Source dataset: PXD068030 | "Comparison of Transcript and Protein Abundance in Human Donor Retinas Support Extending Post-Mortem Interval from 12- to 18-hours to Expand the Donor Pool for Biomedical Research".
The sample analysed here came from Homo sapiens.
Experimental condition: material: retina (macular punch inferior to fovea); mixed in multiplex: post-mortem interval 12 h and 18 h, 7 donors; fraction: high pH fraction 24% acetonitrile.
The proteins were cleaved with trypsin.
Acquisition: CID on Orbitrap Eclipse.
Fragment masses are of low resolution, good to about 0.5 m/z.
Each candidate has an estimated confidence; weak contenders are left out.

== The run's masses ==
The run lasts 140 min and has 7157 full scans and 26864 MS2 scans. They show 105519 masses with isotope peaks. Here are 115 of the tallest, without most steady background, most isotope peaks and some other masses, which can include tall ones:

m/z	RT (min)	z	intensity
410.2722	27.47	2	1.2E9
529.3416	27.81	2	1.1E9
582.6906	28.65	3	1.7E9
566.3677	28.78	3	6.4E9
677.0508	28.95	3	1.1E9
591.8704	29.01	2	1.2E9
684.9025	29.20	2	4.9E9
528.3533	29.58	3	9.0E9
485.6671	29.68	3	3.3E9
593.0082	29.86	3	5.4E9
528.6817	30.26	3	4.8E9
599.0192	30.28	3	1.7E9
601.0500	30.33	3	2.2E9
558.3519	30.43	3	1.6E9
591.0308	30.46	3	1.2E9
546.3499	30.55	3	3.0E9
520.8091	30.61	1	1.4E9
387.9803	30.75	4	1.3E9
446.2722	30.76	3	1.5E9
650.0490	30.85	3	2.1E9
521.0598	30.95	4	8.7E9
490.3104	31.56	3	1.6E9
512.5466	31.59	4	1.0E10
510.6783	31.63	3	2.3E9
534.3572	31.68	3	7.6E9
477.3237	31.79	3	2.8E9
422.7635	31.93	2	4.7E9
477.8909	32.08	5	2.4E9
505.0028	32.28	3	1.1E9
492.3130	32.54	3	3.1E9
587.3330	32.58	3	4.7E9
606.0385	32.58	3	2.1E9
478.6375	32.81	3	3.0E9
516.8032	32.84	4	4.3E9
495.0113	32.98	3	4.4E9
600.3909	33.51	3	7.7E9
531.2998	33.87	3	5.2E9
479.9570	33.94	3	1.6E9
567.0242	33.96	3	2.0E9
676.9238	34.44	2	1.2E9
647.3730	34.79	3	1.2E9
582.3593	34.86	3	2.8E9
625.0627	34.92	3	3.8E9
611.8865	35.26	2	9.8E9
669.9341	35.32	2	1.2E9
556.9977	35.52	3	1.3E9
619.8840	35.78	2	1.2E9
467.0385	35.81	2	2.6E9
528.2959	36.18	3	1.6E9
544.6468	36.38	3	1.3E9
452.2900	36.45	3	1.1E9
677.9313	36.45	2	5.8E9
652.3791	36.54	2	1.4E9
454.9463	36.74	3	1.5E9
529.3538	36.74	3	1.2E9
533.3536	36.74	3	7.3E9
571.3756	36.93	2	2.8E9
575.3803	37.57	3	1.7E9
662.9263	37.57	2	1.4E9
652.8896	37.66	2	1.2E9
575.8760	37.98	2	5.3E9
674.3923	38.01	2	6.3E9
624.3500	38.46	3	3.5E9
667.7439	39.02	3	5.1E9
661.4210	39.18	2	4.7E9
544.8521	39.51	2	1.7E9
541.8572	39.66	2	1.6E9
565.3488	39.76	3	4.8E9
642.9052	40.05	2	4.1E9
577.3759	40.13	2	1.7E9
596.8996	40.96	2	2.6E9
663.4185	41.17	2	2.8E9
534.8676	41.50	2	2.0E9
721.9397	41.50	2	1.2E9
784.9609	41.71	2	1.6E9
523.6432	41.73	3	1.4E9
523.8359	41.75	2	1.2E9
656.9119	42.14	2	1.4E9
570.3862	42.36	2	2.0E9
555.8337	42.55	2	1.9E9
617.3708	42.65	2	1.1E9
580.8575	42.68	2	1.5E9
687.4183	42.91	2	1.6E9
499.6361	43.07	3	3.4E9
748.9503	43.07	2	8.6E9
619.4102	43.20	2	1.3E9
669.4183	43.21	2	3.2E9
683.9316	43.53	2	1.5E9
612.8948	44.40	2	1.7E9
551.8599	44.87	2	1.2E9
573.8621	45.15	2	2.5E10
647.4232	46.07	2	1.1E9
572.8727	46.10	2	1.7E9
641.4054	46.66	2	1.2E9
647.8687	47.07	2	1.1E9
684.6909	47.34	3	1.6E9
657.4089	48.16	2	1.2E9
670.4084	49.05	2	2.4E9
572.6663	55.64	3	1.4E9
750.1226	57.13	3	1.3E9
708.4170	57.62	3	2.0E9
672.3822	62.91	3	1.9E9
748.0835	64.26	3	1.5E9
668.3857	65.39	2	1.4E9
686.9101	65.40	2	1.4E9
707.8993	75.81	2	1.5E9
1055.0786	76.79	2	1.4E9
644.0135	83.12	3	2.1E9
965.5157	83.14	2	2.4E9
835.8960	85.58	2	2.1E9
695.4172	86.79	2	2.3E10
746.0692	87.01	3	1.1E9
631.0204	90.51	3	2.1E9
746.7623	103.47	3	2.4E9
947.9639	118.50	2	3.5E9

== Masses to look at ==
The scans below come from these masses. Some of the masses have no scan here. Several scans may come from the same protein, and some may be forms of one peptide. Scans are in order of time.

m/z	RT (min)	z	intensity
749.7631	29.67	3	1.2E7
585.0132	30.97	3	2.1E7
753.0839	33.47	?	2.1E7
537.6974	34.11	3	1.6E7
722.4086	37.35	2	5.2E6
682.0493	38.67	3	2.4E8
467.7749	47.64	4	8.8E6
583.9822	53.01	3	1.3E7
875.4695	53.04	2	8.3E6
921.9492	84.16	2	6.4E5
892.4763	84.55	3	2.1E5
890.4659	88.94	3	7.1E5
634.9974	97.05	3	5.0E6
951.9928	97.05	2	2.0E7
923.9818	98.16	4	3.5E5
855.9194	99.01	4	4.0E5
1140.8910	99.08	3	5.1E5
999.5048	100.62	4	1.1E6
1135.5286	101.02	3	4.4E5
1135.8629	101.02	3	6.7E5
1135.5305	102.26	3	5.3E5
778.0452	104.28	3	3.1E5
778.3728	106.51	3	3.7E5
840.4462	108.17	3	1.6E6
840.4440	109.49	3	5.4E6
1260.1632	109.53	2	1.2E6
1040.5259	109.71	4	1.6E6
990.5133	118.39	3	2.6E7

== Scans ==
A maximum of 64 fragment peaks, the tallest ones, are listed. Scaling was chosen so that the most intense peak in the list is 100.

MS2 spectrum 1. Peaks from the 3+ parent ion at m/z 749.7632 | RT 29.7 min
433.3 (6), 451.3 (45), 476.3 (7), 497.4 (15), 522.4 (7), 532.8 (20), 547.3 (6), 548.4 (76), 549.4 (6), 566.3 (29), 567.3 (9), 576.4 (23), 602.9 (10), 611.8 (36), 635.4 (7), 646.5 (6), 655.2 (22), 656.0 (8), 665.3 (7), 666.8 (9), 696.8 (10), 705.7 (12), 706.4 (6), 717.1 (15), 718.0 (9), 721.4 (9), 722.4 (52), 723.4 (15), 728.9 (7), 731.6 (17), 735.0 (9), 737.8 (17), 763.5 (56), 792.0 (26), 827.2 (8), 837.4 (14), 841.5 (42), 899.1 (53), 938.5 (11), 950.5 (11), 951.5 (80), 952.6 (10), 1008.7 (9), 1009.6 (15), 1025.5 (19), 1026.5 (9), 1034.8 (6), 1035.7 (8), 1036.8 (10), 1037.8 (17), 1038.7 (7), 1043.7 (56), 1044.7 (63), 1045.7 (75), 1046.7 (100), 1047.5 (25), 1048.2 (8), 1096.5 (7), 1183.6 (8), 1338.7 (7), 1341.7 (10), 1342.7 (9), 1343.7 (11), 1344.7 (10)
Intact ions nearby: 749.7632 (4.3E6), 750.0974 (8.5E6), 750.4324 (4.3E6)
Proposed peptide: [TMTpro]-K[TMTpro]QQASASTDGVDK[TMTpro] (confident, 99%)
Identified fragments: 451.3: y1, 497.4: b3^2, 532.8: b4^2, 566.3: y2, 567.3: y2 13C, 576.4: b5^2, 602.9: b6-H2O^2, 611.8: b6^2, 646.5: b7-H2O^2, 655.2: b7^2, 665.3: y3, 722.4: y4, 723.4: y4 13C, 763.5: b9^2, 792.0: b10^2, 837.4: y5, 841.5: b11^2, 899.1: b12^2, 938.5: y6, 1025.5: y7, 1026.5: y7 13C, 1046.7: b4-H2O, 1096.5: y8, 1183.6: y9

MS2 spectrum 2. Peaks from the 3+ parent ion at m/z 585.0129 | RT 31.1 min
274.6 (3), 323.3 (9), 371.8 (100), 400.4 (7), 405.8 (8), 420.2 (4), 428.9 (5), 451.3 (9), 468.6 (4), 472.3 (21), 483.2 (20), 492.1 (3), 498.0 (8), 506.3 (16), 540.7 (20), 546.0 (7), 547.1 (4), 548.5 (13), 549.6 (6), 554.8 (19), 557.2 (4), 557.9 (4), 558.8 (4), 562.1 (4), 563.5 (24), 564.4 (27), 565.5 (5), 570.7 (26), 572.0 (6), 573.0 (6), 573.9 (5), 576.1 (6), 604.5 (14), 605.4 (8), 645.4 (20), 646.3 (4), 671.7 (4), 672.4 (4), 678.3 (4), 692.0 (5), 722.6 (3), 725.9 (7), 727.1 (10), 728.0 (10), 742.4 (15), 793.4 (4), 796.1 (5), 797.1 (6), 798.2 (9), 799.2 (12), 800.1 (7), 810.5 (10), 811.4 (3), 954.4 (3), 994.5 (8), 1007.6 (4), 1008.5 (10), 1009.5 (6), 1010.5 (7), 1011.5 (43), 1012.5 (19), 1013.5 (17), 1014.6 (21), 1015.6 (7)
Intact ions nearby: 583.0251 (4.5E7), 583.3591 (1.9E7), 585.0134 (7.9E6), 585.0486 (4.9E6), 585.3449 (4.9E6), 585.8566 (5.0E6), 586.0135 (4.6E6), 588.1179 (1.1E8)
Proposed peptide: [TMTpro]-GPPPR[Deamidated]SGGPPPK[TMTpro] (fairly confident, 85%)
Identified fragments: 323.3: y3^2, 371.8: y4^2, 428.9: y6^2, 451.3: y1, 472.3: y7^2, 506.3: b8^2, 548.5: y2, 549.6: y2 13C, 554.8: b9^2, 645.4: y3, 646.3: y3 13C, 742.4: y4, 793.4: b5-NH3, 799.2: y5, 800.1: y5 13C, 810.5: b5, 811.4: b5 13C, 954.4: b7, 1011.5: b8, 1012.5: b8 13C

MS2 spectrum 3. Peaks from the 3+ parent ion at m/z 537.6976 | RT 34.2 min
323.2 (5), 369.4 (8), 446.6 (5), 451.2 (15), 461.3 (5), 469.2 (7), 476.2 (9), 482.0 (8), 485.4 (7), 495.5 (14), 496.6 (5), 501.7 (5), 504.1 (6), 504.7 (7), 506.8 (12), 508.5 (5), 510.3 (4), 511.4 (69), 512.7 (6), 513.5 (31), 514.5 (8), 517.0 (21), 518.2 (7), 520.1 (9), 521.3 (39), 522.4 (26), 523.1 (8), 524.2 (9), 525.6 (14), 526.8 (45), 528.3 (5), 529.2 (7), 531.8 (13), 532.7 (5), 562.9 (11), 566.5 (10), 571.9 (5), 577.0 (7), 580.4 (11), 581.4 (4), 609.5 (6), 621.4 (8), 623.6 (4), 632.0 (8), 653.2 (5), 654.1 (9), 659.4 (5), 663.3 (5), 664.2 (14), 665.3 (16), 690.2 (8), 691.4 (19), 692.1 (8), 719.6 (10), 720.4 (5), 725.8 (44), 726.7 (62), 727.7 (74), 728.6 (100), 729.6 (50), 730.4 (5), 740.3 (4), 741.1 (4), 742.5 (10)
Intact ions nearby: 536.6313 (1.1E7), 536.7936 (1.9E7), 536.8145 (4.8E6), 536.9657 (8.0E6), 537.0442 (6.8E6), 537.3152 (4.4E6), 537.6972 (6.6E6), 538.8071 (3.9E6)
Proposed peptide: [TMTpro]-K[TMTpro]GPVVAK[TMTpro] (fairly confident, 90%)
Identified fragments: 451.2: y1, 531.8: precursor-H2O^3, 621.4: y3

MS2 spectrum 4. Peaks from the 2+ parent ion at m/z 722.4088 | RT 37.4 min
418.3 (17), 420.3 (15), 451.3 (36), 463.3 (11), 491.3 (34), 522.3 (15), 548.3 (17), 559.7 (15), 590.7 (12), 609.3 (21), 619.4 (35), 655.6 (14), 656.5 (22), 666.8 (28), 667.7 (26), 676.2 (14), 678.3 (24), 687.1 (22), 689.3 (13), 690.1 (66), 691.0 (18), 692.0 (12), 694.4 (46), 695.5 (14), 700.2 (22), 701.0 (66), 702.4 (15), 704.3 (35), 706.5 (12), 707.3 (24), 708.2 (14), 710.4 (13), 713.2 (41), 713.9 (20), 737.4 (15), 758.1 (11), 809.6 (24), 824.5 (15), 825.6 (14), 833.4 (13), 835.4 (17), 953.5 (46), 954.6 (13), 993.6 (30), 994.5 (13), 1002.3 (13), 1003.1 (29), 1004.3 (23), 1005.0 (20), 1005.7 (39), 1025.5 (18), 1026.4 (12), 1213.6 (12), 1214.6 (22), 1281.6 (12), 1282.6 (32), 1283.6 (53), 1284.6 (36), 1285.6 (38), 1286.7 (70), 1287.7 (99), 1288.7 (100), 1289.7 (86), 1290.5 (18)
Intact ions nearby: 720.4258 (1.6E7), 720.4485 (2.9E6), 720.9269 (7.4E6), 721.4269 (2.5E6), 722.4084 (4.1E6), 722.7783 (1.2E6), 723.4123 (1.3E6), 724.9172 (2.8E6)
Proposed peptide: [TMTpro]-WSEQSAK[TMTpro] (leaning, 65%)
Identified fragments: 451.3: y1, 463.3: a1, 491.3: b1, 522.3: y2, 609.3: y3, 689.3: b3-H2O, 707.3: b3, 708.2: b3 13C, 713.2: precursor-H2O^2, 737.4: y4, 835.4: b4, 953.5: y6, 954.6: y6 13C, 993.6: b6, 994.5: b6 13C

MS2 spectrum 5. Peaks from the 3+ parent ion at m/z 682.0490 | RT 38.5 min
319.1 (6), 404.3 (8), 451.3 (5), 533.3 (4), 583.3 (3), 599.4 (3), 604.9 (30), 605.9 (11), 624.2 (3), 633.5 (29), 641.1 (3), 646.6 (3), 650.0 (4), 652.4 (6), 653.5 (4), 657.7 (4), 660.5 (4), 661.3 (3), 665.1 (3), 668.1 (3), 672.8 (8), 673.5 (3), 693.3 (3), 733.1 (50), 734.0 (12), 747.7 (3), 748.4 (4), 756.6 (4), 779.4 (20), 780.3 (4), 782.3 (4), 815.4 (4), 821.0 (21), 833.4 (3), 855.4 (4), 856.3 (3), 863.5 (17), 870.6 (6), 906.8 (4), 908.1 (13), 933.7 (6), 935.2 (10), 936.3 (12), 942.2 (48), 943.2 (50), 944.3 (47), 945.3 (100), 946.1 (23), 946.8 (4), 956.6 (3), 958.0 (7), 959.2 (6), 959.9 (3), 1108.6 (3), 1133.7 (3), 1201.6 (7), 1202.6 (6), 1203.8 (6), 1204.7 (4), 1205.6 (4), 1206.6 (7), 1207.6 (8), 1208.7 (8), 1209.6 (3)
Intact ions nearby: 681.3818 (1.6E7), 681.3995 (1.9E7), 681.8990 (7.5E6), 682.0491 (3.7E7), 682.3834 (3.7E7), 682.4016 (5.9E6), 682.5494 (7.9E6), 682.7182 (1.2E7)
Proposed peptide: [TMTpro]-VEQATK[TMTpro]PSFESGR (confident, 99%)
Identified fragments: 319.1: y3, 404.3: b1, 533.3: b2, 633.5: b6^2 or a3, 756.6: y11^2, 779.4: y7, 780.3: y7 13C, 815.4: b5-H2O, 821.0: y12^2, 833.4: b5, 863.5: b10^2

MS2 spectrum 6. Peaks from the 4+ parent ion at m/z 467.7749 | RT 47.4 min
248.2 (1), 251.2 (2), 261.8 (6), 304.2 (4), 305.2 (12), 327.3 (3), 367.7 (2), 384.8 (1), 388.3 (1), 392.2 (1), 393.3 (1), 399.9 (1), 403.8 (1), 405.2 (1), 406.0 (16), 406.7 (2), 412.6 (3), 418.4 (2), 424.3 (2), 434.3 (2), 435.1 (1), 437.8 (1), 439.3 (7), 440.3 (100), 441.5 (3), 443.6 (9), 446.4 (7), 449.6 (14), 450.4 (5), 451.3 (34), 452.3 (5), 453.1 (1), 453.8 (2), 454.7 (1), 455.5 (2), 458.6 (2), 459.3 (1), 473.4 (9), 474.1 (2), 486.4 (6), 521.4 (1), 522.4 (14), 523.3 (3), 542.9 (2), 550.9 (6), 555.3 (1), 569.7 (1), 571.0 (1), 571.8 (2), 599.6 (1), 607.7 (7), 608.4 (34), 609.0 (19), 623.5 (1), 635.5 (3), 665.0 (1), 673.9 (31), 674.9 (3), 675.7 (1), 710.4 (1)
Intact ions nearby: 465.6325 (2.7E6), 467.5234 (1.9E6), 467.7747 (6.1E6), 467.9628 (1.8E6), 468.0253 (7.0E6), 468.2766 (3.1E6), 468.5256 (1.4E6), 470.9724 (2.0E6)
Proposed peptide: [TMTpro]-SK[TMTpro]FEDMAK[TMTpro] (confident, 99%)
Identified fragments: 261.8: y2^2, 327.3: y3^2, 434.3: y1-NH3, 440.3: y5-H2O^2, 449.6: y5^2, 451.3: y1, 452.3: y1 13C, 486.4: b3^2, 522.4: y2, 523.3: y2 13C, 550.9: b4^2, 608.4: b5^2, 673.9: b6^2

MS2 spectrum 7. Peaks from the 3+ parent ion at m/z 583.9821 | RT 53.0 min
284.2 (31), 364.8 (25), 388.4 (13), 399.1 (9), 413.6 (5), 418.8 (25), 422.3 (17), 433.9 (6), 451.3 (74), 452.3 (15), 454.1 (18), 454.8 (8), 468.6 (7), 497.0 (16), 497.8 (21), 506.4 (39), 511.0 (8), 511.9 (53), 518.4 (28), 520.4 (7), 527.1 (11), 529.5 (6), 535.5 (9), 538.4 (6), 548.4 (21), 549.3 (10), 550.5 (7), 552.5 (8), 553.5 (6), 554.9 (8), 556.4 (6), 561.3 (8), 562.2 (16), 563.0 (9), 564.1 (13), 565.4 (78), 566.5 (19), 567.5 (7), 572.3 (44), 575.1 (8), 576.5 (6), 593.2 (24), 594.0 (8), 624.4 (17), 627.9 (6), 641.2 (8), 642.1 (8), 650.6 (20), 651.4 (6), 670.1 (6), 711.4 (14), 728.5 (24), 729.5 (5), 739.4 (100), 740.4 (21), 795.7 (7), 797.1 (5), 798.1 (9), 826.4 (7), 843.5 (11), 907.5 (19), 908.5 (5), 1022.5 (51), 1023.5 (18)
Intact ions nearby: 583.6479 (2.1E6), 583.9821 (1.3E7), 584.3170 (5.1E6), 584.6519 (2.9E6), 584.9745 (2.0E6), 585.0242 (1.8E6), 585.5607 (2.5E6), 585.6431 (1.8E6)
Proposed peptide: [TMTpro]-TFADPADYNK[TMTpro] (confident, 99%)
Identified fragments: 364.8: y3^2, 418.8: b5^2, 422.3: y4^2, 451.3: y1, 452.3: y1 13C, 506.4: y6^2, 511.9: b7^2, 548.4: y2-NH3, 549.3: y2-NH3 13C, 564.1: y7^2, 565.4: y2, 566.5: y2 13C, 593.2: b8^2, 624.4: b3, 650.6: b9^2, 711.4: y3-NH3 or a4, 728.5: y3, 729.5: y3 13C, 739.4: b4, 740.4: b4 13C, 826.4: y4-NH3, 843.5: y4, 907.5: b6, 908.5: b6 13C, 1022.5: b7, 1023.5: b7 13C

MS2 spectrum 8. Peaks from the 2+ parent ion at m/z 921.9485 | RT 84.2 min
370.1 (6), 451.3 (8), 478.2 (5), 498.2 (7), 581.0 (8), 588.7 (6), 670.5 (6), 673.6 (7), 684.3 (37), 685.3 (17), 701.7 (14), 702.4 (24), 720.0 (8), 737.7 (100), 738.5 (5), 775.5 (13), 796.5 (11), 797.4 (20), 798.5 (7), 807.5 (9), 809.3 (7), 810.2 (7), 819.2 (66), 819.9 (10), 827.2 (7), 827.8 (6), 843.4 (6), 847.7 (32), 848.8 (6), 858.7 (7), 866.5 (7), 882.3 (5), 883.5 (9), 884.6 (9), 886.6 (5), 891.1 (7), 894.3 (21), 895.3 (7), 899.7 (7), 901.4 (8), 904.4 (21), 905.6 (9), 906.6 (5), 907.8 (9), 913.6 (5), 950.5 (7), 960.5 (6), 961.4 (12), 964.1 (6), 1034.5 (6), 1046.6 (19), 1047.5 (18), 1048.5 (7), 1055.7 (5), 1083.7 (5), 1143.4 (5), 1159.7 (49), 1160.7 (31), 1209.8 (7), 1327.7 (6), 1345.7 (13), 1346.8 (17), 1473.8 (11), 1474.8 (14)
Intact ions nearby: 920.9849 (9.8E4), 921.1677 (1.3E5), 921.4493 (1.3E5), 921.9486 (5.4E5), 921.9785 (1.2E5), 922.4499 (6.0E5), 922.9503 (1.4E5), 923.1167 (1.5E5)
Proposed peptide: [TMTpro]-YTNLSYIGEGAYGM (confident, 99%)
Identified fragments: 370.1: y3, 498.2: y5, 684.3: y7, 685.3: y7 13C, 796.5: b4, 797.4: y8, 798.5: y8 13C, 866.5: b5-NH3, 883.5: b5, 960.5: y9, 1046.6: b6, 1047.5: y10, 1048.5: y10 13C, 1159.7: b7, 1327.7: b9-H2O, 1345.7: b9, 1473.8: b11

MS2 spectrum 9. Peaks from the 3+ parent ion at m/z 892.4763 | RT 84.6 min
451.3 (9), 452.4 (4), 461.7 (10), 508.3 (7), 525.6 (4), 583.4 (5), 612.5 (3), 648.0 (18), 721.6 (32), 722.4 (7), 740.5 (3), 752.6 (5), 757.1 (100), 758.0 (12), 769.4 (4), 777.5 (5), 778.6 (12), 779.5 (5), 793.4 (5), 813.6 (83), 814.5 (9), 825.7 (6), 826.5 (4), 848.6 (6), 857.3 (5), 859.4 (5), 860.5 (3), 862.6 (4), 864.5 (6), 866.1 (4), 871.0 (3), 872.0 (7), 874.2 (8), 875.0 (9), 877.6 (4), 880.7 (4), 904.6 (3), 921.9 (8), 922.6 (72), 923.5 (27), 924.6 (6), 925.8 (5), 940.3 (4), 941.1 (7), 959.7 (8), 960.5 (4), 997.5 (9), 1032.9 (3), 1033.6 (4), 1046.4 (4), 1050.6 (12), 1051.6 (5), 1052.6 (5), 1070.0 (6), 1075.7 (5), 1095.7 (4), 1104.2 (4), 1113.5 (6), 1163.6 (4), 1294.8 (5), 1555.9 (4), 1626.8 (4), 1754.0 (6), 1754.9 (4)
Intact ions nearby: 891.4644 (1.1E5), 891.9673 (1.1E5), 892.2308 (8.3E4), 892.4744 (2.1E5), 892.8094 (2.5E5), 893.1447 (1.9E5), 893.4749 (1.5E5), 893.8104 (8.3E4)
Proposed peptide: [TMTpro]-VTTMDAELEFAIQPN[Deamidated]TTGK[TMTpro] (fairly confident, 90%)
Identified fragments: 451.3: y1, 461.7: y6^2, 508.3: y2, 648.0: b9^2, 721.6: b10^2, 757.1: b11^2, 813.6: b12^2, 904.6: y6-H2O, 922.6: y6, 1033.6: y7-NH3, 1050.6: y7, 1051.6: y7 13C, 1075.7: b17-H2O^2, 1104.2: b18-H2O^2, 1163.6: y8, 1294.8: b9, 1754.0: b13, 1754.9: b13 13C

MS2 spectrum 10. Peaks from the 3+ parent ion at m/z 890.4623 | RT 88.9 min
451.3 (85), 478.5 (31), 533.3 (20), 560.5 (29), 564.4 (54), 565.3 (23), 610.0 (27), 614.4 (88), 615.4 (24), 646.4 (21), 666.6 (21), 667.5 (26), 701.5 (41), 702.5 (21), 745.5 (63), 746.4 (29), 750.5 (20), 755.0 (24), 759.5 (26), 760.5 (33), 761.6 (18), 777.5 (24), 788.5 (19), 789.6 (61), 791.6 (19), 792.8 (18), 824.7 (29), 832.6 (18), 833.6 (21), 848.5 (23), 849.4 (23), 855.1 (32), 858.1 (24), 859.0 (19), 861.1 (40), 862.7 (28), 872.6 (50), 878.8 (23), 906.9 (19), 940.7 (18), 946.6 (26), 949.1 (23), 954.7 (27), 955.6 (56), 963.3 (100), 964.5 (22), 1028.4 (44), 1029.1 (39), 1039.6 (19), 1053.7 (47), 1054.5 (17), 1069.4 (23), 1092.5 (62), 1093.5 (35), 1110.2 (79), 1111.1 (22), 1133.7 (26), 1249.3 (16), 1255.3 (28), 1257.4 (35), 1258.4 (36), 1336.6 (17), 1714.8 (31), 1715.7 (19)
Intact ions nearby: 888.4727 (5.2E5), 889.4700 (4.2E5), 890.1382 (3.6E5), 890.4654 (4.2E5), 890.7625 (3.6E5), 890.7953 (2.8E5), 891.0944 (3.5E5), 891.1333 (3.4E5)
Proposed peptide: [TMTpro]-VENIEPFDEFEEWHLK[TMTpro] (fairly confident, 90%)
Identified fragments: 451.3: y1, 533.3: b2, 564.4: y2, 565.3: y2 13C, 701.5: y3, 702.5: y3 13C, 760.5: b4, 761.6: b4 13C, 833.6: y10-H2O^2, 946.6: y12-H2O^2, 955.6: y12^2, 1053.7: b14^2, 1069.4: y14^2, 1110.2: b15^2, 1133.7: b7 or y15^2

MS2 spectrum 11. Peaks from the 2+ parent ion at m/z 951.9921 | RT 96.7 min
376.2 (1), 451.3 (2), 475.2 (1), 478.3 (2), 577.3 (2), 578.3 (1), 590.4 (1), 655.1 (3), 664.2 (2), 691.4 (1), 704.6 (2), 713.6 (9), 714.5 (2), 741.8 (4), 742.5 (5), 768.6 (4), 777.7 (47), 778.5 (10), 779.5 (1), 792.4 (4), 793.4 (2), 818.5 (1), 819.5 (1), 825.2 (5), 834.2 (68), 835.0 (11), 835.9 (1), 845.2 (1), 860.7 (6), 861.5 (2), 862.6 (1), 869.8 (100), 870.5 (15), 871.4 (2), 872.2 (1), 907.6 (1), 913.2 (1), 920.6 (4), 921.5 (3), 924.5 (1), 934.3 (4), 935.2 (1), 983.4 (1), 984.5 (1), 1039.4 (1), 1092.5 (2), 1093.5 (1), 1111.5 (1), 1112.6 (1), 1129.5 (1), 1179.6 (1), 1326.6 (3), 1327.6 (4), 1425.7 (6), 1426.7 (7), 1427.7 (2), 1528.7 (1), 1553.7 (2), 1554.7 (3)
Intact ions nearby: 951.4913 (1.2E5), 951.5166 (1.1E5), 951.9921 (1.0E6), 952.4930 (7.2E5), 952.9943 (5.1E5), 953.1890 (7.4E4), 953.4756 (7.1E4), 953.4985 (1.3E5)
Proposed peptide: [TMTpro]-AVDTTGAGDSFVGALAF (fairly confident, 90%)
Identified fragments: 478.3: y5, 577.3: y6, 792.4: b5, 920.6: b7, 921.5: b7 13C, 1092.5: b9, 1179.6: b10, 1326.6: b11, 1425.7: b12, 1553.7: b14

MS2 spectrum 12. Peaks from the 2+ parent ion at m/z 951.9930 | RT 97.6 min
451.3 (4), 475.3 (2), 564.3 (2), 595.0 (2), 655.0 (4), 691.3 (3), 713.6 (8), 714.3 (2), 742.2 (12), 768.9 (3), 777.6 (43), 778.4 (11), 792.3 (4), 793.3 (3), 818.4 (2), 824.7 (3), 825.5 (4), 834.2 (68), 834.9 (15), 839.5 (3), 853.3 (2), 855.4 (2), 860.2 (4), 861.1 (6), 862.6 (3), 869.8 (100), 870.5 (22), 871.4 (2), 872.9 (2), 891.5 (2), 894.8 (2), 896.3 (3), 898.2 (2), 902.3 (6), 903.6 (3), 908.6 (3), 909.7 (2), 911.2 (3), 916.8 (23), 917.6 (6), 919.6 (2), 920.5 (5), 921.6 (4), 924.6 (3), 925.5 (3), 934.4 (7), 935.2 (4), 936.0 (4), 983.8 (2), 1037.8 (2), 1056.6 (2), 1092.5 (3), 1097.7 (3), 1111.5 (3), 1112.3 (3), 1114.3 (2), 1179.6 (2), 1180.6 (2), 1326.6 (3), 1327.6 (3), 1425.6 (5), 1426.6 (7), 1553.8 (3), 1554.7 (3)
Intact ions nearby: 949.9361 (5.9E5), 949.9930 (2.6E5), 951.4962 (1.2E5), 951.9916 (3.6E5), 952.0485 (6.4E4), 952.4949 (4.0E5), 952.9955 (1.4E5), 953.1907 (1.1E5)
Same precursor as scan 11. Recurring here: scan 11's b5, b7, b9, b10, b11, b12 and b14.
Proposed peptide: [TMTpro]-AVDTTGAGDSFVGALAF (fairly confident, 90%)
Identified fragments: 475.3: b2, 691.3: b4, 792.3: b5, 902.3: b7-H2O, 920.5: b7, 921.6: b7 13C, 1092.5: b9, 1111.5: y12, 1179.6: b10, 1326.6: b11, 1327.6: b11 13C, 1425.6: b12, 1553.8: b14, 1554.7: b14 13C

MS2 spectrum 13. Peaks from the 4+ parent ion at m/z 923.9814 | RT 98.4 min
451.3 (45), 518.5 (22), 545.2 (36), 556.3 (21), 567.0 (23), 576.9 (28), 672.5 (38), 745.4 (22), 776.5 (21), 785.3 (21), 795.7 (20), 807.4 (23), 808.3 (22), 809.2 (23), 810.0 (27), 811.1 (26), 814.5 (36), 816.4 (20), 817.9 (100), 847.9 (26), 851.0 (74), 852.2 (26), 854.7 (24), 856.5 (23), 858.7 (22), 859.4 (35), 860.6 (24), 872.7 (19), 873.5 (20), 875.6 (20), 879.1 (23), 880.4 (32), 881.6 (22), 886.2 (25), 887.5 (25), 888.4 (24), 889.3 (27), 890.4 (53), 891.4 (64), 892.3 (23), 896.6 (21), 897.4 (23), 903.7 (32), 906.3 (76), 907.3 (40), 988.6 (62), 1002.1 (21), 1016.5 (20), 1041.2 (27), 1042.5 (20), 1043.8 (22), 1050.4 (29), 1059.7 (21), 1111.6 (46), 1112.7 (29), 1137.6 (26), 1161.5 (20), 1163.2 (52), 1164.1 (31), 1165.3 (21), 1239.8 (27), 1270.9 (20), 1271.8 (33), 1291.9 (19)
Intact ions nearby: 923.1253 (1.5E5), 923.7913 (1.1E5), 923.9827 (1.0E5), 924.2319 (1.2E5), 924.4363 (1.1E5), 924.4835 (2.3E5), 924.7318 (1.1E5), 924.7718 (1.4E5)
Proposed peptide: [TMTpro]-VELR[Deamidated]SYVSEPELATLSGDMAQPSLGLVGPESR (tentative, 40%)
Identified fragments: 545.2: y5, 556.3: y11^2, 576.9: b7^2, 807.4: y16^2, 814.5: y8, 851.0: y17^2, 854.7: b12^2, 873.5: b5-NH3, 890.4: b5 or b13^2, 1050.4: y21^2, 1111.6: y11, 1112.7: y11 13C, 1163.2: y23^2, 1239.8: y12 or b8, 1291.9: b21^2

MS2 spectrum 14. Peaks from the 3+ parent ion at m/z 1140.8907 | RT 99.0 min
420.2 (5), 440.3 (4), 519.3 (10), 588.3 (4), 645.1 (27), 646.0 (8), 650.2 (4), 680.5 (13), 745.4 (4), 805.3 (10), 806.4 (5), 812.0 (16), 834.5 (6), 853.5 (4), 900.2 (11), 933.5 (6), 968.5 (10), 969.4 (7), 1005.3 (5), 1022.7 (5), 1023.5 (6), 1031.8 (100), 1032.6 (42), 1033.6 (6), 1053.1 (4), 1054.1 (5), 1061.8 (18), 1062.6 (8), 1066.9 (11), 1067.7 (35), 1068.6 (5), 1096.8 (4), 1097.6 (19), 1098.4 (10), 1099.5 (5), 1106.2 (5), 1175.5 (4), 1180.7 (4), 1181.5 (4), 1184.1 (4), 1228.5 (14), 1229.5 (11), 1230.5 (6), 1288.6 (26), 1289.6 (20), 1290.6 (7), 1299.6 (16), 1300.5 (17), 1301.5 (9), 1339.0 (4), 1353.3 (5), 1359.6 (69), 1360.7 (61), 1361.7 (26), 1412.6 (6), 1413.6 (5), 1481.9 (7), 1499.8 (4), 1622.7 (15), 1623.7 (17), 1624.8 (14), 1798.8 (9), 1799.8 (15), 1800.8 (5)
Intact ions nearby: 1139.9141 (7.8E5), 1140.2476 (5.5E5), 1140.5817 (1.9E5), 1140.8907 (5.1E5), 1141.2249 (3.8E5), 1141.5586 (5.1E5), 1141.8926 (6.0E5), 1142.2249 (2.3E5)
Proposed peptide: [TMTpro]-DVPEGMQNLAPNDLPLLAMEYC[Carbamidomethyl]QGGDLR (confident, 99%)
Identified fragments: 420.2: b1, 519.3: b2, 588.3: a3, 650.2: y11^2, 680.5: b10^2, 745.4: b4, 805.3: y7, 806.4: y7 13C, 812.0: y14^2, 900.2: b14^2, 933.5: b6, 968.5: y8, 969.4: y8 13C, 1031.8: y18^2, 1061.8: b17^2, 1066.9: y19^2, 1097.6: y9 or b18^2, 1175.5: b8, 1180.7: y21^2, 1228.5: y10, 1229.5: y10 13C, 1288.6: b9, 1289.6: b9 13C, 1299.6: y11, 1359.6: b10, 1360.7: b10 13C, 1412.6: y12, 1413.6: y12 13C, 1622.7: y14, 1623.7: b27^2, 1798.8: b14

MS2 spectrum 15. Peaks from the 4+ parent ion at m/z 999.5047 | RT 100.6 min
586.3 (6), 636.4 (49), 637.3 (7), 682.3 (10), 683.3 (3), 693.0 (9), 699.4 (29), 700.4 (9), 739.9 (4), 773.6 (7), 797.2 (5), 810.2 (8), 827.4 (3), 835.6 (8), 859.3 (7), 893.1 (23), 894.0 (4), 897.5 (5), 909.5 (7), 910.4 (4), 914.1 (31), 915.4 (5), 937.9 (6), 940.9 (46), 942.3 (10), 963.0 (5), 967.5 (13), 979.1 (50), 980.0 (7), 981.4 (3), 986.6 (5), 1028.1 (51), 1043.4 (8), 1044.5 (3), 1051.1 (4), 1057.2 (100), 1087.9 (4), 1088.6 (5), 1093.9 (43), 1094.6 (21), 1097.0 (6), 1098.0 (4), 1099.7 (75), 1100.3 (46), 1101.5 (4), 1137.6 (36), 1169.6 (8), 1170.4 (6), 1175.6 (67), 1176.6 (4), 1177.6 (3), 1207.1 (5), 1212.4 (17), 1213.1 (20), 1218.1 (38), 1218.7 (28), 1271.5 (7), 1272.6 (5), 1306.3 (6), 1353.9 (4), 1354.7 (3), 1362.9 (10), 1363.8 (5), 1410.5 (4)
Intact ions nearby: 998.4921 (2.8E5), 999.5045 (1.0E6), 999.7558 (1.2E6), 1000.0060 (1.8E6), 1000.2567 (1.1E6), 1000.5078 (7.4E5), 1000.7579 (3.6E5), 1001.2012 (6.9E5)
Proposed peptide: [Acetyl]-STIQNLQSFDPFADATK[TMTpro]GDDLLPAGTEDYIHIR (confident, 99%)
Identified fragments: 586.3: b5, 636.4: y11^2, 682.3: b6-NH3, 693.0: y12^2, 699.4: b6, 700.4: b6 13C, 827.4: b7, 835.6: y20^3, 893.1: y16^2, 897.5: b8-NH3, 940.9: y23^3, 979.1: y24^3, 1028.1: y25^3, 1057.2: y26^3, 1099.7: y27^3, 1137.6: y28^3, 1175.6: y29^3, 1218.1: y30^3, 1271.5: y11, 1272.6: y11 13C, 1306.3: b21^2, 1362.9: b22^2

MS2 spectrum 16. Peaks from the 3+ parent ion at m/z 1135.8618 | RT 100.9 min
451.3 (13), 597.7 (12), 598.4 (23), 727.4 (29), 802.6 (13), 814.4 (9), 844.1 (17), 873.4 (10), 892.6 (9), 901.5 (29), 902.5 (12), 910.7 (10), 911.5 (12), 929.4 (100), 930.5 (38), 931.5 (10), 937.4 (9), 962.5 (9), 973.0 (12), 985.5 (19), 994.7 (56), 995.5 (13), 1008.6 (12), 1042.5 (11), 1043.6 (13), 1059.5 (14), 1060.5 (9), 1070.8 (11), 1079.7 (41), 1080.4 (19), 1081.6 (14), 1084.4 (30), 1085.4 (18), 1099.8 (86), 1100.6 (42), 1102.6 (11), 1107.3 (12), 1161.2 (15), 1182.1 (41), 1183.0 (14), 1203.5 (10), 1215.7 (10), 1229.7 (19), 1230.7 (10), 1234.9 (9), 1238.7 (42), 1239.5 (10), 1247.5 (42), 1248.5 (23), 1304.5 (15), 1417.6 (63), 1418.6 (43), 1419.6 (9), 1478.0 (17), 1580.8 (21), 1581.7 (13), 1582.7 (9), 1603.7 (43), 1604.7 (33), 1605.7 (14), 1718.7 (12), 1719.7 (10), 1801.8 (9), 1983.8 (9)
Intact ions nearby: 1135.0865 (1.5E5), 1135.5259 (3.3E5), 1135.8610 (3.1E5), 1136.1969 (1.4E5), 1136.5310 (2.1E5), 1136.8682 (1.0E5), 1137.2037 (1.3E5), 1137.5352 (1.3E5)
Proposed peptide: [TMTpro]-WDEDSFYGLWDTNDEQGLN[Deamidated]SEFK[TMTpro] selected as M+1 (fairly confident, 90%)
Identified fragments: 451.3: y1, 598.4: y2, 727.4: y3, 814.4: y4, 844.1: y12^2, 892.6: y13-H2O^2, 901.5: y13^2 or b12-H2O^2, 910.7: b12^2, 911.5: y5-H2O, 929.4: y5, 930.5: y5 13C, 937.4: b5, 985.5: y14-H2O^2, 994.7: y14^2, 1042.5: y6, 1079.7: y16^2, 1084.4: b6, 1085.4: b6 13C, 1161.2: y17^2, 1182.1: b17^2, 1229.7: b18-H2O^2, 1234.9: y18^2, 1238.7: b18^2, 1247.5: b7, 1248.5: b7 13C, 1304.5: b8, 1417.6: b9, 1418.6: b9 13C, 1478.0: b22^2, 1603.7: b10, 1604.7: b10 13C, 1718.7: b11, 1719.7: b11 13C, 1801.8: y13

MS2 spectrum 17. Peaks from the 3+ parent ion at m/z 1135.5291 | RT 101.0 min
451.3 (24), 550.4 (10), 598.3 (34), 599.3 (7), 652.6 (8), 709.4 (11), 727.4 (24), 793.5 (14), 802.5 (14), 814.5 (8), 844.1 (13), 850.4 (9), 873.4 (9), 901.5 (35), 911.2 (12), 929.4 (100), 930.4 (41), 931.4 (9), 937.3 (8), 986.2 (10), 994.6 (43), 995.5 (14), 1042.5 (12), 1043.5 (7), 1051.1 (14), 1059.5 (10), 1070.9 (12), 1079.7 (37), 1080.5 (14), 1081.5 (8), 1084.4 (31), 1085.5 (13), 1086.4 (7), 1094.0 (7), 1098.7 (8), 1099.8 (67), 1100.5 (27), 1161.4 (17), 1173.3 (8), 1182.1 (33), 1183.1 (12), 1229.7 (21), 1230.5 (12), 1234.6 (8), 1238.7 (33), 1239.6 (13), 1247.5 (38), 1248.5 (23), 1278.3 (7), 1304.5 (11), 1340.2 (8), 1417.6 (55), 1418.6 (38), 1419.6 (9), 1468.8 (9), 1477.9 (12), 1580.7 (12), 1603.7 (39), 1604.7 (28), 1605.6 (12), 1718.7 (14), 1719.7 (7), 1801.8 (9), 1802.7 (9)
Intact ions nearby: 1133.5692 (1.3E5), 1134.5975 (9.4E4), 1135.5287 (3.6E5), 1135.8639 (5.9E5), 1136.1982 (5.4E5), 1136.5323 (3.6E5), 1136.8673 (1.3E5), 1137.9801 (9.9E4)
Proposed peptide: [TMTpro]-WDEDSFYGLWDTNDEQGLN[Deamidated]SEFK[TMTpro] (confident, 98%)
Identified fragments: 451.3: y1, 550.4: y7^2, 598.3: y2, 599.3: y2 13C, 709.4: y3-H2O or b9^2, 727.4: y3, 793.5: y11^2, 802.5: b10^2, 814.5: y4, 844.1: y12^2, 850.4: b4, 901.5: y13^2, 929.4: y5, 930.4: y5 13C, 937.3: b5, 994.6: y14^2, 1042.5: y6, 1043.5: y6 13C, 1051.1: y15^2, 1070.9: y16-NH3^2 or y16-H2O^2, 1079.7: y16^2, 1084.4: b6, 1085.5: b6 13C, 1161.4: y17^2, 1182.1: b17^2, 1229.7: b18-H2O^2, 1234.6: y18^2, 1238.7: b18^2, 1247.5: b7, 1248.5: b7 13C, 1278.3: y19^2, 1304.5: b8, 1417.6: b9, 1418.6: b9 13C, 1468.8: b22-H2O^2, 1477.9: b22^2, 1603.7: b10, 1604.7: b10 13C, 1718.7: b11, 1719.7: b11 13C, 1801.8: y13, 1802.7: y13 13C

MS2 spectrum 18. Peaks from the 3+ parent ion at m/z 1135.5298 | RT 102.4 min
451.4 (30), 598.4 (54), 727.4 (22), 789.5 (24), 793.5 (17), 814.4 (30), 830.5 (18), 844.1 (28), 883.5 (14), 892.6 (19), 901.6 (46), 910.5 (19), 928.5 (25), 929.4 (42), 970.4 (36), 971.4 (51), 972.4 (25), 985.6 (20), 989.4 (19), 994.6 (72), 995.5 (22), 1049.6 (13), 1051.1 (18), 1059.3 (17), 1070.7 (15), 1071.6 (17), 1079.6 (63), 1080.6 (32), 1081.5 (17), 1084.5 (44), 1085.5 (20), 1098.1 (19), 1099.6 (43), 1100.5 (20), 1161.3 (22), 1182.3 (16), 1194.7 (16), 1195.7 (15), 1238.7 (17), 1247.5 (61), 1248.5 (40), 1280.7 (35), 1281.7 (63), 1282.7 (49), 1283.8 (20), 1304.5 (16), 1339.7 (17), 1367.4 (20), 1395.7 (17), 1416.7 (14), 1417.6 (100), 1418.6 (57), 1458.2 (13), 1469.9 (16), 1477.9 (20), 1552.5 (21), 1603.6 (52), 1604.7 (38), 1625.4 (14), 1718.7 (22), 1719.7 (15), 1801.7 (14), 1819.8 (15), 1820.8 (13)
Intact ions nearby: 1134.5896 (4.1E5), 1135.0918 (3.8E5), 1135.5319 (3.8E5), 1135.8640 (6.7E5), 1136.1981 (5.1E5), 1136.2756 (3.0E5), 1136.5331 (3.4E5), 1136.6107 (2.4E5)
Same precursor as scan 17. Shared peaks include that scan's y5, y11^2, y12^2, y13^2, y14^2, y15^2, y16^2 and y17^2.
Proposed peptide: [TMTpro]-WDEDSFYGLWDTNDEQGLN[Deamidated]SEFK[TMTpro] (fairly confident, 90%)
Identified fragments: 451.4: y1, 598.4: y2, 727.4: y3, 793.5: y11^2, 814.4: y4, 844.1: y12^2, 892.6: y13-H2O^2, 901.6: y13^2, 910.5: b12^2, 929.4: y5, 985.6: y14-H2O^2, 994.6: y14^2, 1051.1: y15^2, 1070.7: y16-H2O^2, 1079.6: y16^2, 1084.5: b6, 1085.5: b6 13C, 1099.6: y7, 1100.5: y7 13C, 1161.3: y17^2, 1182.3: b17^2, 1238.7: b18^2, 1247.5: b7, 1248.5: b7 13C, 1304.5: b8, 1339.7: b20^2, 1417.6: b9, 1418.6: b9 13C, 1477.9: b22^2, 1603.6: b10, 1604.7: b10 13C, 1718.7: b11, 1719.7: b11 13C, 1801.7: y13 or b12-H2O, 1819.8: b12, 1820.8: b12 13C

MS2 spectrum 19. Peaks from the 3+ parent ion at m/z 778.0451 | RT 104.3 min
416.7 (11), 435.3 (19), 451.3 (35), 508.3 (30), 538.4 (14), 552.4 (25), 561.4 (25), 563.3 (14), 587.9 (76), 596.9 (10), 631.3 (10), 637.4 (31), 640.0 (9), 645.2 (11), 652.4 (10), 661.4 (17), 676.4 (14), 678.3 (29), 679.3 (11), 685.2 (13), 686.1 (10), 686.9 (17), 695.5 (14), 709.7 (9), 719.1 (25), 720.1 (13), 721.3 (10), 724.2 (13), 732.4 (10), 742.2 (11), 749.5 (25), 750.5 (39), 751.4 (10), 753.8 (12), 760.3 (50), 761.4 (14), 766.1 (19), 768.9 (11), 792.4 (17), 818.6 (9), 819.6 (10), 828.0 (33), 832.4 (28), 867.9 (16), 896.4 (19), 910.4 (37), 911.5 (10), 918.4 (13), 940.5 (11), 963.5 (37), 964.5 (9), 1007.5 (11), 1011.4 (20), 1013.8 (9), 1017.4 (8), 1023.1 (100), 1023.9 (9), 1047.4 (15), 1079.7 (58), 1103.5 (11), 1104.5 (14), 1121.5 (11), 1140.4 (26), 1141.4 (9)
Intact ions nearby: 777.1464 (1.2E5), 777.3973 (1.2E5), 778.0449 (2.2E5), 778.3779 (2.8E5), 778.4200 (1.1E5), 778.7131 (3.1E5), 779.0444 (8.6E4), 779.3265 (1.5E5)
Proposed peptide: [TMTpro]-GQNDLMGTAEDFADQFLR (confident, 99%)
Identified fragments: 435.3: y3, 563.3: y4, 587.9: b9-H2O^2, 596.9: b9^2, 652.4: b10-H2O^2, 661.4: b10^2, 678.3: y5, 679.3: y5 13C, 749.5: y6, 792.4: b12^2, 828.0: b13^2, 832.4: b5, 896.4: y7, 940.5: b15-H2O^2, 963.5: b6, 964.5: b6 13C, 1011.4: y8, 1023.1: b16^2, 1079.7: b17^2, 1103.5: b8-H2O, 1104.5: b8-NH3, 1121.5: b8, 1140.4: y9, 1141.4: y9 13C

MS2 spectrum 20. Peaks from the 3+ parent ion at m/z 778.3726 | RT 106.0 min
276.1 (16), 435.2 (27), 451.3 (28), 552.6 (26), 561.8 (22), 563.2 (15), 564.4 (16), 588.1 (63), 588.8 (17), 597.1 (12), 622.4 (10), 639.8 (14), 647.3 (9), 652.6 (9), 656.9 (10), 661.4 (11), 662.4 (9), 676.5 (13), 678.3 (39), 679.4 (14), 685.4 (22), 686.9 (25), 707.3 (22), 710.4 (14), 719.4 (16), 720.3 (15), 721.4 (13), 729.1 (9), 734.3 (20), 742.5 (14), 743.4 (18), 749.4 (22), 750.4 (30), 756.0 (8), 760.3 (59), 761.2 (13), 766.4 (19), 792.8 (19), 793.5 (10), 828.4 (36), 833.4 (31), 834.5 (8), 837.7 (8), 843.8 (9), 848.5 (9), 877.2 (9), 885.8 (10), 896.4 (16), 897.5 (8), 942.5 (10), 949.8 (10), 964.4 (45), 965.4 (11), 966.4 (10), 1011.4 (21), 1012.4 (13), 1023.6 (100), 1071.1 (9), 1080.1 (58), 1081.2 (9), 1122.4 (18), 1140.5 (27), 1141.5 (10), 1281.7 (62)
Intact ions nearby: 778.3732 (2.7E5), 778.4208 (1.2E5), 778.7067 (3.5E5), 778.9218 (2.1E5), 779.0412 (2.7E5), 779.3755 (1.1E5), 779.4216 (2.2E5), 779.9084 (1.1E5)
Against scan 19, this peptide measures about 0.98 Da heavier. The peaks in common include that scan's b17^2, y3, y4, y5, y6, y7, y8 and y9.
Proposed peptide: [TMTpro]-GQN[Deamidated]DLMGTAEDFADQFLR (fairly confident, 85%); [TMTpro]-GQ[Deamidated]NDLMGTAEDFADQFLR (doubtful, 15%)
The fragments leave the site open.
Identified fragments, assuming the first: 435.2: y3, 561.8: y9-H2O^2 or b8^2, 563.2: y4, 656.9: y11^2, 678.3: y5, 679.4: y5 13C, 685.4: y12^2, 710.4: b11-H2O^2, 719.4: b11^2, 749.4: y6, 792.8: b12^2, 828.4: b13^2, 833.4: b5, 834.5: b5 13C, 885.8: b14^2, 896.4: y7, 897.5: y7 13C, 949.8: b15^2, 964.4: b6, 965.4: b6 13C, 1011.4: y8, 1012.4: y8 13C, 1023.6: b16^2, 1071.1: b17-H2O^2, 1080.1: b17^2, 1122.4: b8, 1140.5: y9, 1141.5: y9 13C

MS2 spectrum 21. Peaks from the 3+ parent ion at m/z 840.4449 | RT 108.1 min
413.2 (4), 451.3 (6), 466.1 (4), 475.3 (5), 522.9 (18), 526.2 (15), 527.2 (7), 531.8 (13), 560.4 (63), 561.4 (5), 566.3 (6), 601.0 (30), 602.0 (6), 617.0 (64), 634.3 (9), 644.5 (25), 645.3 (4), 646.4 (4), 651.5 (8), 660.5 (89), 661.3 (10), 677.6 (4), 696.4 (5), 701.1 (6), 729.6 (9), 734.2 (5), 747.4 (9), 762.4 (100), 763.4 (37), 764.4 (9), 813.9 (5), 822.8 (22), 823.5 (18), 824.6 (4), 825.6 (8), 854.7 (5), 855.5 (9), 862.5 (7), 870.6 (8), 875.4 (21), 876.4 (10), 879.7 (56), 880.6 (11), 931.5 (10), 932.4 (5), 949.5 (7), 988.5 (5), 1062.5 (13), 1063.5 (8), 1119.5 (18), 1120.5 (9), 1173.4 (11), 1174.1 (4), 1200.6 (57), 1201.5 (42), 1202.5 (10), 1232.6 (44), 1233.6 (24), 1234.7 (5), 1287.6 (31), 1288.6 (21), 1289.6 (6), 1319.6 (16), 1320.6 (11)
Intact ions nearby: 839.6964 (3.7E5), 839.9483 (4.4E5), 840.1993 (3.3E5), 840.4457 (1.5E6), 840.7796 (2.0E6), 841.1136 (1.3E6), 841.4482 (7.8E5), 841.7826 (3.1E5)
Proposed peptide: [TMTpro]-N[Deamidated]DVLDSLGISPDLLPEDFVR (fairly confident, 95%)
Identified fragments: 531.8: b7^2, 560.4: b8^2, 601.0: y10^2, 617.0: b9^2, 634.3: b3, 644.5: y11^2, 651.5: b10-H2O^2, 660.5: b10^2, 729.6: y13^2, 747.4: b4, 762.4: y6, 763.4: y6 13C, 813.9: b13-H2O^2, 822.8: b13^2, 862.5: b5, 870.6: b14-H2O^2, 875.4: y7, 876.4: y7 13C, 879.7: b14^2, 949.5: b6, 988.5: y8, 1062.5: b7, 1063.5: b7 13C, 1119.5: b8, 1120.5: b8 13C, 1173.4: b19^2, 1200.6: y10, 1201.5: y10 13C, 1232.6: b9, 1233.6: b9 13C, 1287.6: y11, 1288.6: y11 13C, 1319.6: b10, 1320.6: b10 13C

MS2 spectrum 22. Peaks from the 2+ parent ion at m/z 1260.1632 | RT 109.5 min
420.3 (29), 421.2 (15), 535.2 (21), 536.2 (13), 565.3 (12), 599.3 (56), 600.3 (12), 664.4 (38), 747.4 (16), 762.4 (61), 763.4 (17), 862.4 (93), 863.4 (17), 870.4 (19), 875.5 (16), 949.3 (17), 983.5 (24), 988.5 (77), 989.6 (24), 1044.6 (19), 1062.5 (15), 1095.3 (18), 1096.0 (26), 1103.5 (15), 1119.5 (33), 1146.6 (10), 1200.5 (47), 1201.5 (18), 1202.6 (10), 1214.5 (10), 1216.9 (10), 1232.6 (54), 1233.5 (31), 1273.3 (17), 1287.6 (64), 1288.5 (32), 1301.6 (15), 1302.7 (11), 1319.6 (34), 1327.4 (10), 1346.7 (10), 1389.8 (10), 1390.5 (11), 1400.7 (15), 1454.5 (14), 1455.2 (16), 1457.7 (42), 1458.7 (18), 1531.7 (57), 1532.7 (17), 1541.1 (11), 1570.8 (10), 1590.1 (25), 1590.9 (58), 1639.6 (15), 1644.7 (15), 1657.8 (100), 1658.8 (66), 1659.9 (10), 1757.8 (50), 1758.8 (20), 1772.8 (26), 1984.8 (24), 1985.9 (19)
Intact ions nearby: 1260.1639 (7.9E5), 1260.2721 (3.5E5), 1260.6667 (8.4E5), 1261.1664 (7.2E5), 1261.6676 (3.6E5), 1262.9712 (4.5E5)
Same neutral mass as scan 21, in a different charge state. The peaks in common include that scan's b8, b9, b10, y6, y7, y8, y10 and y11.
Proposed peptide: [TMTpro]-N[Deamidated]DVLDSLGISPDLLPEDFVR (confident, 99%)
Identified fragments: 420.3: b1, 421.2: y3, 535.2: b2, 536.2: y4, 747.4: b4, 762.4: y6, 763.4: y6 13C, 862.4: b5, 863.4: b5 13C, 875.5: y7, 949.3: b6, 988.5: y8, 989.6: y8 13C, 1044.6: b7-H2O, 1062.5: b7, 1103.5: y9, 1119.5: b8, 1200.5: y10, 1201.5: y10 13C, 1214.5: b9-H2O, 1232.6: b9, 1233.5: b9 13C, 1287.6: y11, 1288.5: y11 13C, 1301.6: b10-H2O, 1302.7: b10-H2O 13C, 1319.6: b10, 1400.7: y12, 1457.7: y13, 1458.7: y13 13C, 1531.7: b12, 1532.7: b12 13C, 1570.8: y14, 1644.7: b13, 1657.8: y15, 1658.8: y15 13C, 1757.8: b14, 1758.8: b14 13C, 1772.8: y16, 1984.8: y18, 1985.9: y18 13C

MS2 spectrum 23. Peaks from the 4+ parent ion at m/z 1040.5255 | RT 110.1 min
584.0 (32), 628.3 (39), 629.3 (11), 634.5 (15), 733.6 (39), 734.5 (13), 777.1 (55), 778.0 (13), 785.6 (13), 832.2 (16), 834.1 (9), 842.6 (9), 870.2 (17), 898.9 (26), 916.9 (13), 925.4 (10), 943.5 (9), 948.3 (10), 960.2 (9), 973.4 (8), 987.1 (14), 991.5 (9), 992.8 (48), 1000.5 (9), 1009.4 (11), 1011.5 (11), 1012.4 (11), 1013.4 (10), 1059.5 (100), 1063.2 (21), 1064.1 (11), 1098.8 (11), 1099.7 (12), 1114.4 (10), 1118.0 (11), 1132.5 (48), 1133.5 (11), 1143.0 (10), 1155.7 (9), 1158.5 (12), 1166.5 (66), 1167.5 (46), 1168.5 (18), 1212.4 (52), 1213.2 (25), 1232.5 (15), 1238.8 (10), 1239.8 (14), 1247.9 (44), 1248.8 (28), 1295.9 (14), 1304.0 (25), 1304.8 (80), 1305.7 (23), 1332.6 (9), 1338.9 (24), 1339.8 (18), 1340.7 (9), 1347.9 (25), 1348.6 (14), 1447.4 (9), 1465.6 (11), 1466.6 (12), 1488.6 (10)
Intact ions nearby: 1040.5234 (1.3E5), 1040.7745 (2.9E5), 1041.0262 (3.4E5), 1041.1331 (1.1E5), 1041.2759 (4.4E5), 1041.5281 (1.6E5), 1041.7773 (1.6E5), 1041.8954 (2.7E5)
Proposed peptide: [TMTpro]-TLYEEAEEANDLSQQVANLAISPTTPGPTWPGDALR (fairly confident, 90%)
Identified fragments: 584.0: y11^2, 628.3: y6, 629.3: y6 13C, 634.5: y12^2, 733.6: y14^2, 777.1: y15^2, 925.4: y18^2, 1011.5: b6, 1155.7: b18^2, 1166.5: y11, 1167.5: y11 13C, 1212.4: b19^2, 1247.9: b20^2, 1295.9: y25^2, 1338.9: b22-H2O^2, 1347.9: b22^2, 1465.6: y14, 1466.6: y14 13C

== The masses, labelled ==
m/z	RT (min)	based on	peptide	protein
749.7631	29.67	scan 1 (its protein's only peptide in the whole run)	[TMTpro]-K[TMTpro]QQASASTDGVDK[TMTpro]	ATRX (rests on one peptide)
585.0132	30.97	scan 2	[TMTpro]-GPPPR[Deamidated]SGGPPPK[TMTpro]	RBMX
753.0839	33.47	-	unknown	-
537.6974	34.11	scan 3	[TMTpro]-K[TMTpro]GPVVAK[TMTpro]	YLPM1
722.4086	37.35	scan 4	[TMTpro]-WSEQSAK[TMTpro] (uncertain)	HMGB2, if the peptide is right
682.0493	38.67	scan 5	[TMTpro]-VEQATK[TMTpro]PSFESGR	RBMX
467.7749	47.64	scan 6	[TMTpro]-SK[TMTpro]FEDMAK[TMTpro]	HMGB2
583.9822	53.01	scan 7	[TMTpro]-TFADPADYNK[TMTpro]	ACO2
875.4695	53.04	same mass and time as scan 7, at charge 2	[TMTpro]-TFADPADYNK[TMTpro]	ACO2
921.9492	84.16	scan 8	[TMTpro]-YTNLSYIGEGAYGM	MAPK1
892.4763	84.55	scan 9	[TMTpro]-VTTMDAELEFAIQPN[Deamidated]TTGK[TMTpro]	MSN (or a close relative)
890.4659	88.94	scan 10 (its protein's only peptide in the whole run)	[TMTpro]-VENIEPFDEFEEWHLK[TMTpro]	LCMT2 (rests on one peptide)
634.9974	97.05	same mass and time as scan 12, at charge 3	[TMTpro]-AVDTTGAGDSFVGALAF	RBKS
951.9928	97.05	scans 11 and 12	[TMTpro]-AVDTTGAGDSFVGALAF	RBKS
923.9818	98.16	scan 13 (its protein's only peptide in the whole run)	[TMTpro]-VELR[Deamidated]SYVSEPELATLSGDMAQPSLGLVGPESR (only a guess)	PLEKHA7, if the peptide is right (rests on one peptide)
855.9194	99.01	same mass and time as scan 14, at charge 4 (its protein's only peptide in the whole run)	[TMTpro]-DVPEGMQNLAPNDLPLLAMEYC[Carbamidomethyl]QGGDLR	IKBKB (rests on one peptide)
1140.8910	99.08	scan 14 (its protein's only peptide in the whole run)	[TMTpro]-DVPEGMQNLAPNDLPLLAMEYC[Carbamidomethyl]QGGDLR	IKBKB (rests on one peptide)
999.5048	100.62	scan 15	[Acetyl]-STIQNLQSFDPFADATK[TMTpro]GDDLLPAGTEDYIHIR	EIF1B
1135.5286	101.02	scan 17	[TMTpro]-WDEDSFYGLWDTNDEQGLN[Deamidated]SEFK[TMTpro]	YLPM1
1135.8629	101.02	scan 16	[TMTpro]-WDEDSFYGLWDTNDEQGLN[Deamidated]SEFK[TMTpro] selected as M+1	YLPM1
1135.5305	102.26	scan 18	[TMTpro]-WDEDSFYGLWDTNDEQGLN[Deamidated]SEFK[TMTpro]	YLPM1
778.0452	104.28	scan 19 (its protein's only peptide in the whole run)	[TMTpro]-GQNDLMGTAEDFADQFLR	SURF4 (rests on one peptide)
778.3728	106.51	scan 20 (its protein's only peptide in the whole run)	[TMTpro]-GQN[Deamidated]DLMGTAEDFADQFLR (site uncertain)	SURF4 (rests on one peptide)
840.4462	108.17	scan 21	[TMTpro]-N[Deamidated]DVLDSLGISPDLLPEDFVR	SAE1
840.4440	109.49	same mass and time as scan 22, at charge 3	[TMTpro]-N[Deamidated]DVLDSLGISPDLLPEDFVR	SAE1
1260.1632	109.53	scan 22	[TMTpro]-N[Deamidated]DVLDSLGISPDLLPEDFVR	SAE1
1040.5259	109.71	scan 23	[TMTpro]-TLYEEAEEANDLSQQVANLAISPTTPGPTWPGDALR	NCDN
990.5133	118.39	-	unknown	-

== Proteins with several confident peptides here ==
- Scans 2 and 5: 2 peptides of RNA-binding motif protein, X chromosome (RBMX, P38159). These scans cover residues 81-93 and 152-163 of its 391 residues.
- Scans 3, 16, 17 and 18: 2 peptides of YLP motif-containing protein 1 (YLPM1, P49750). These scans cover residues 318-324 and 1574-1596 of its 2146 residues.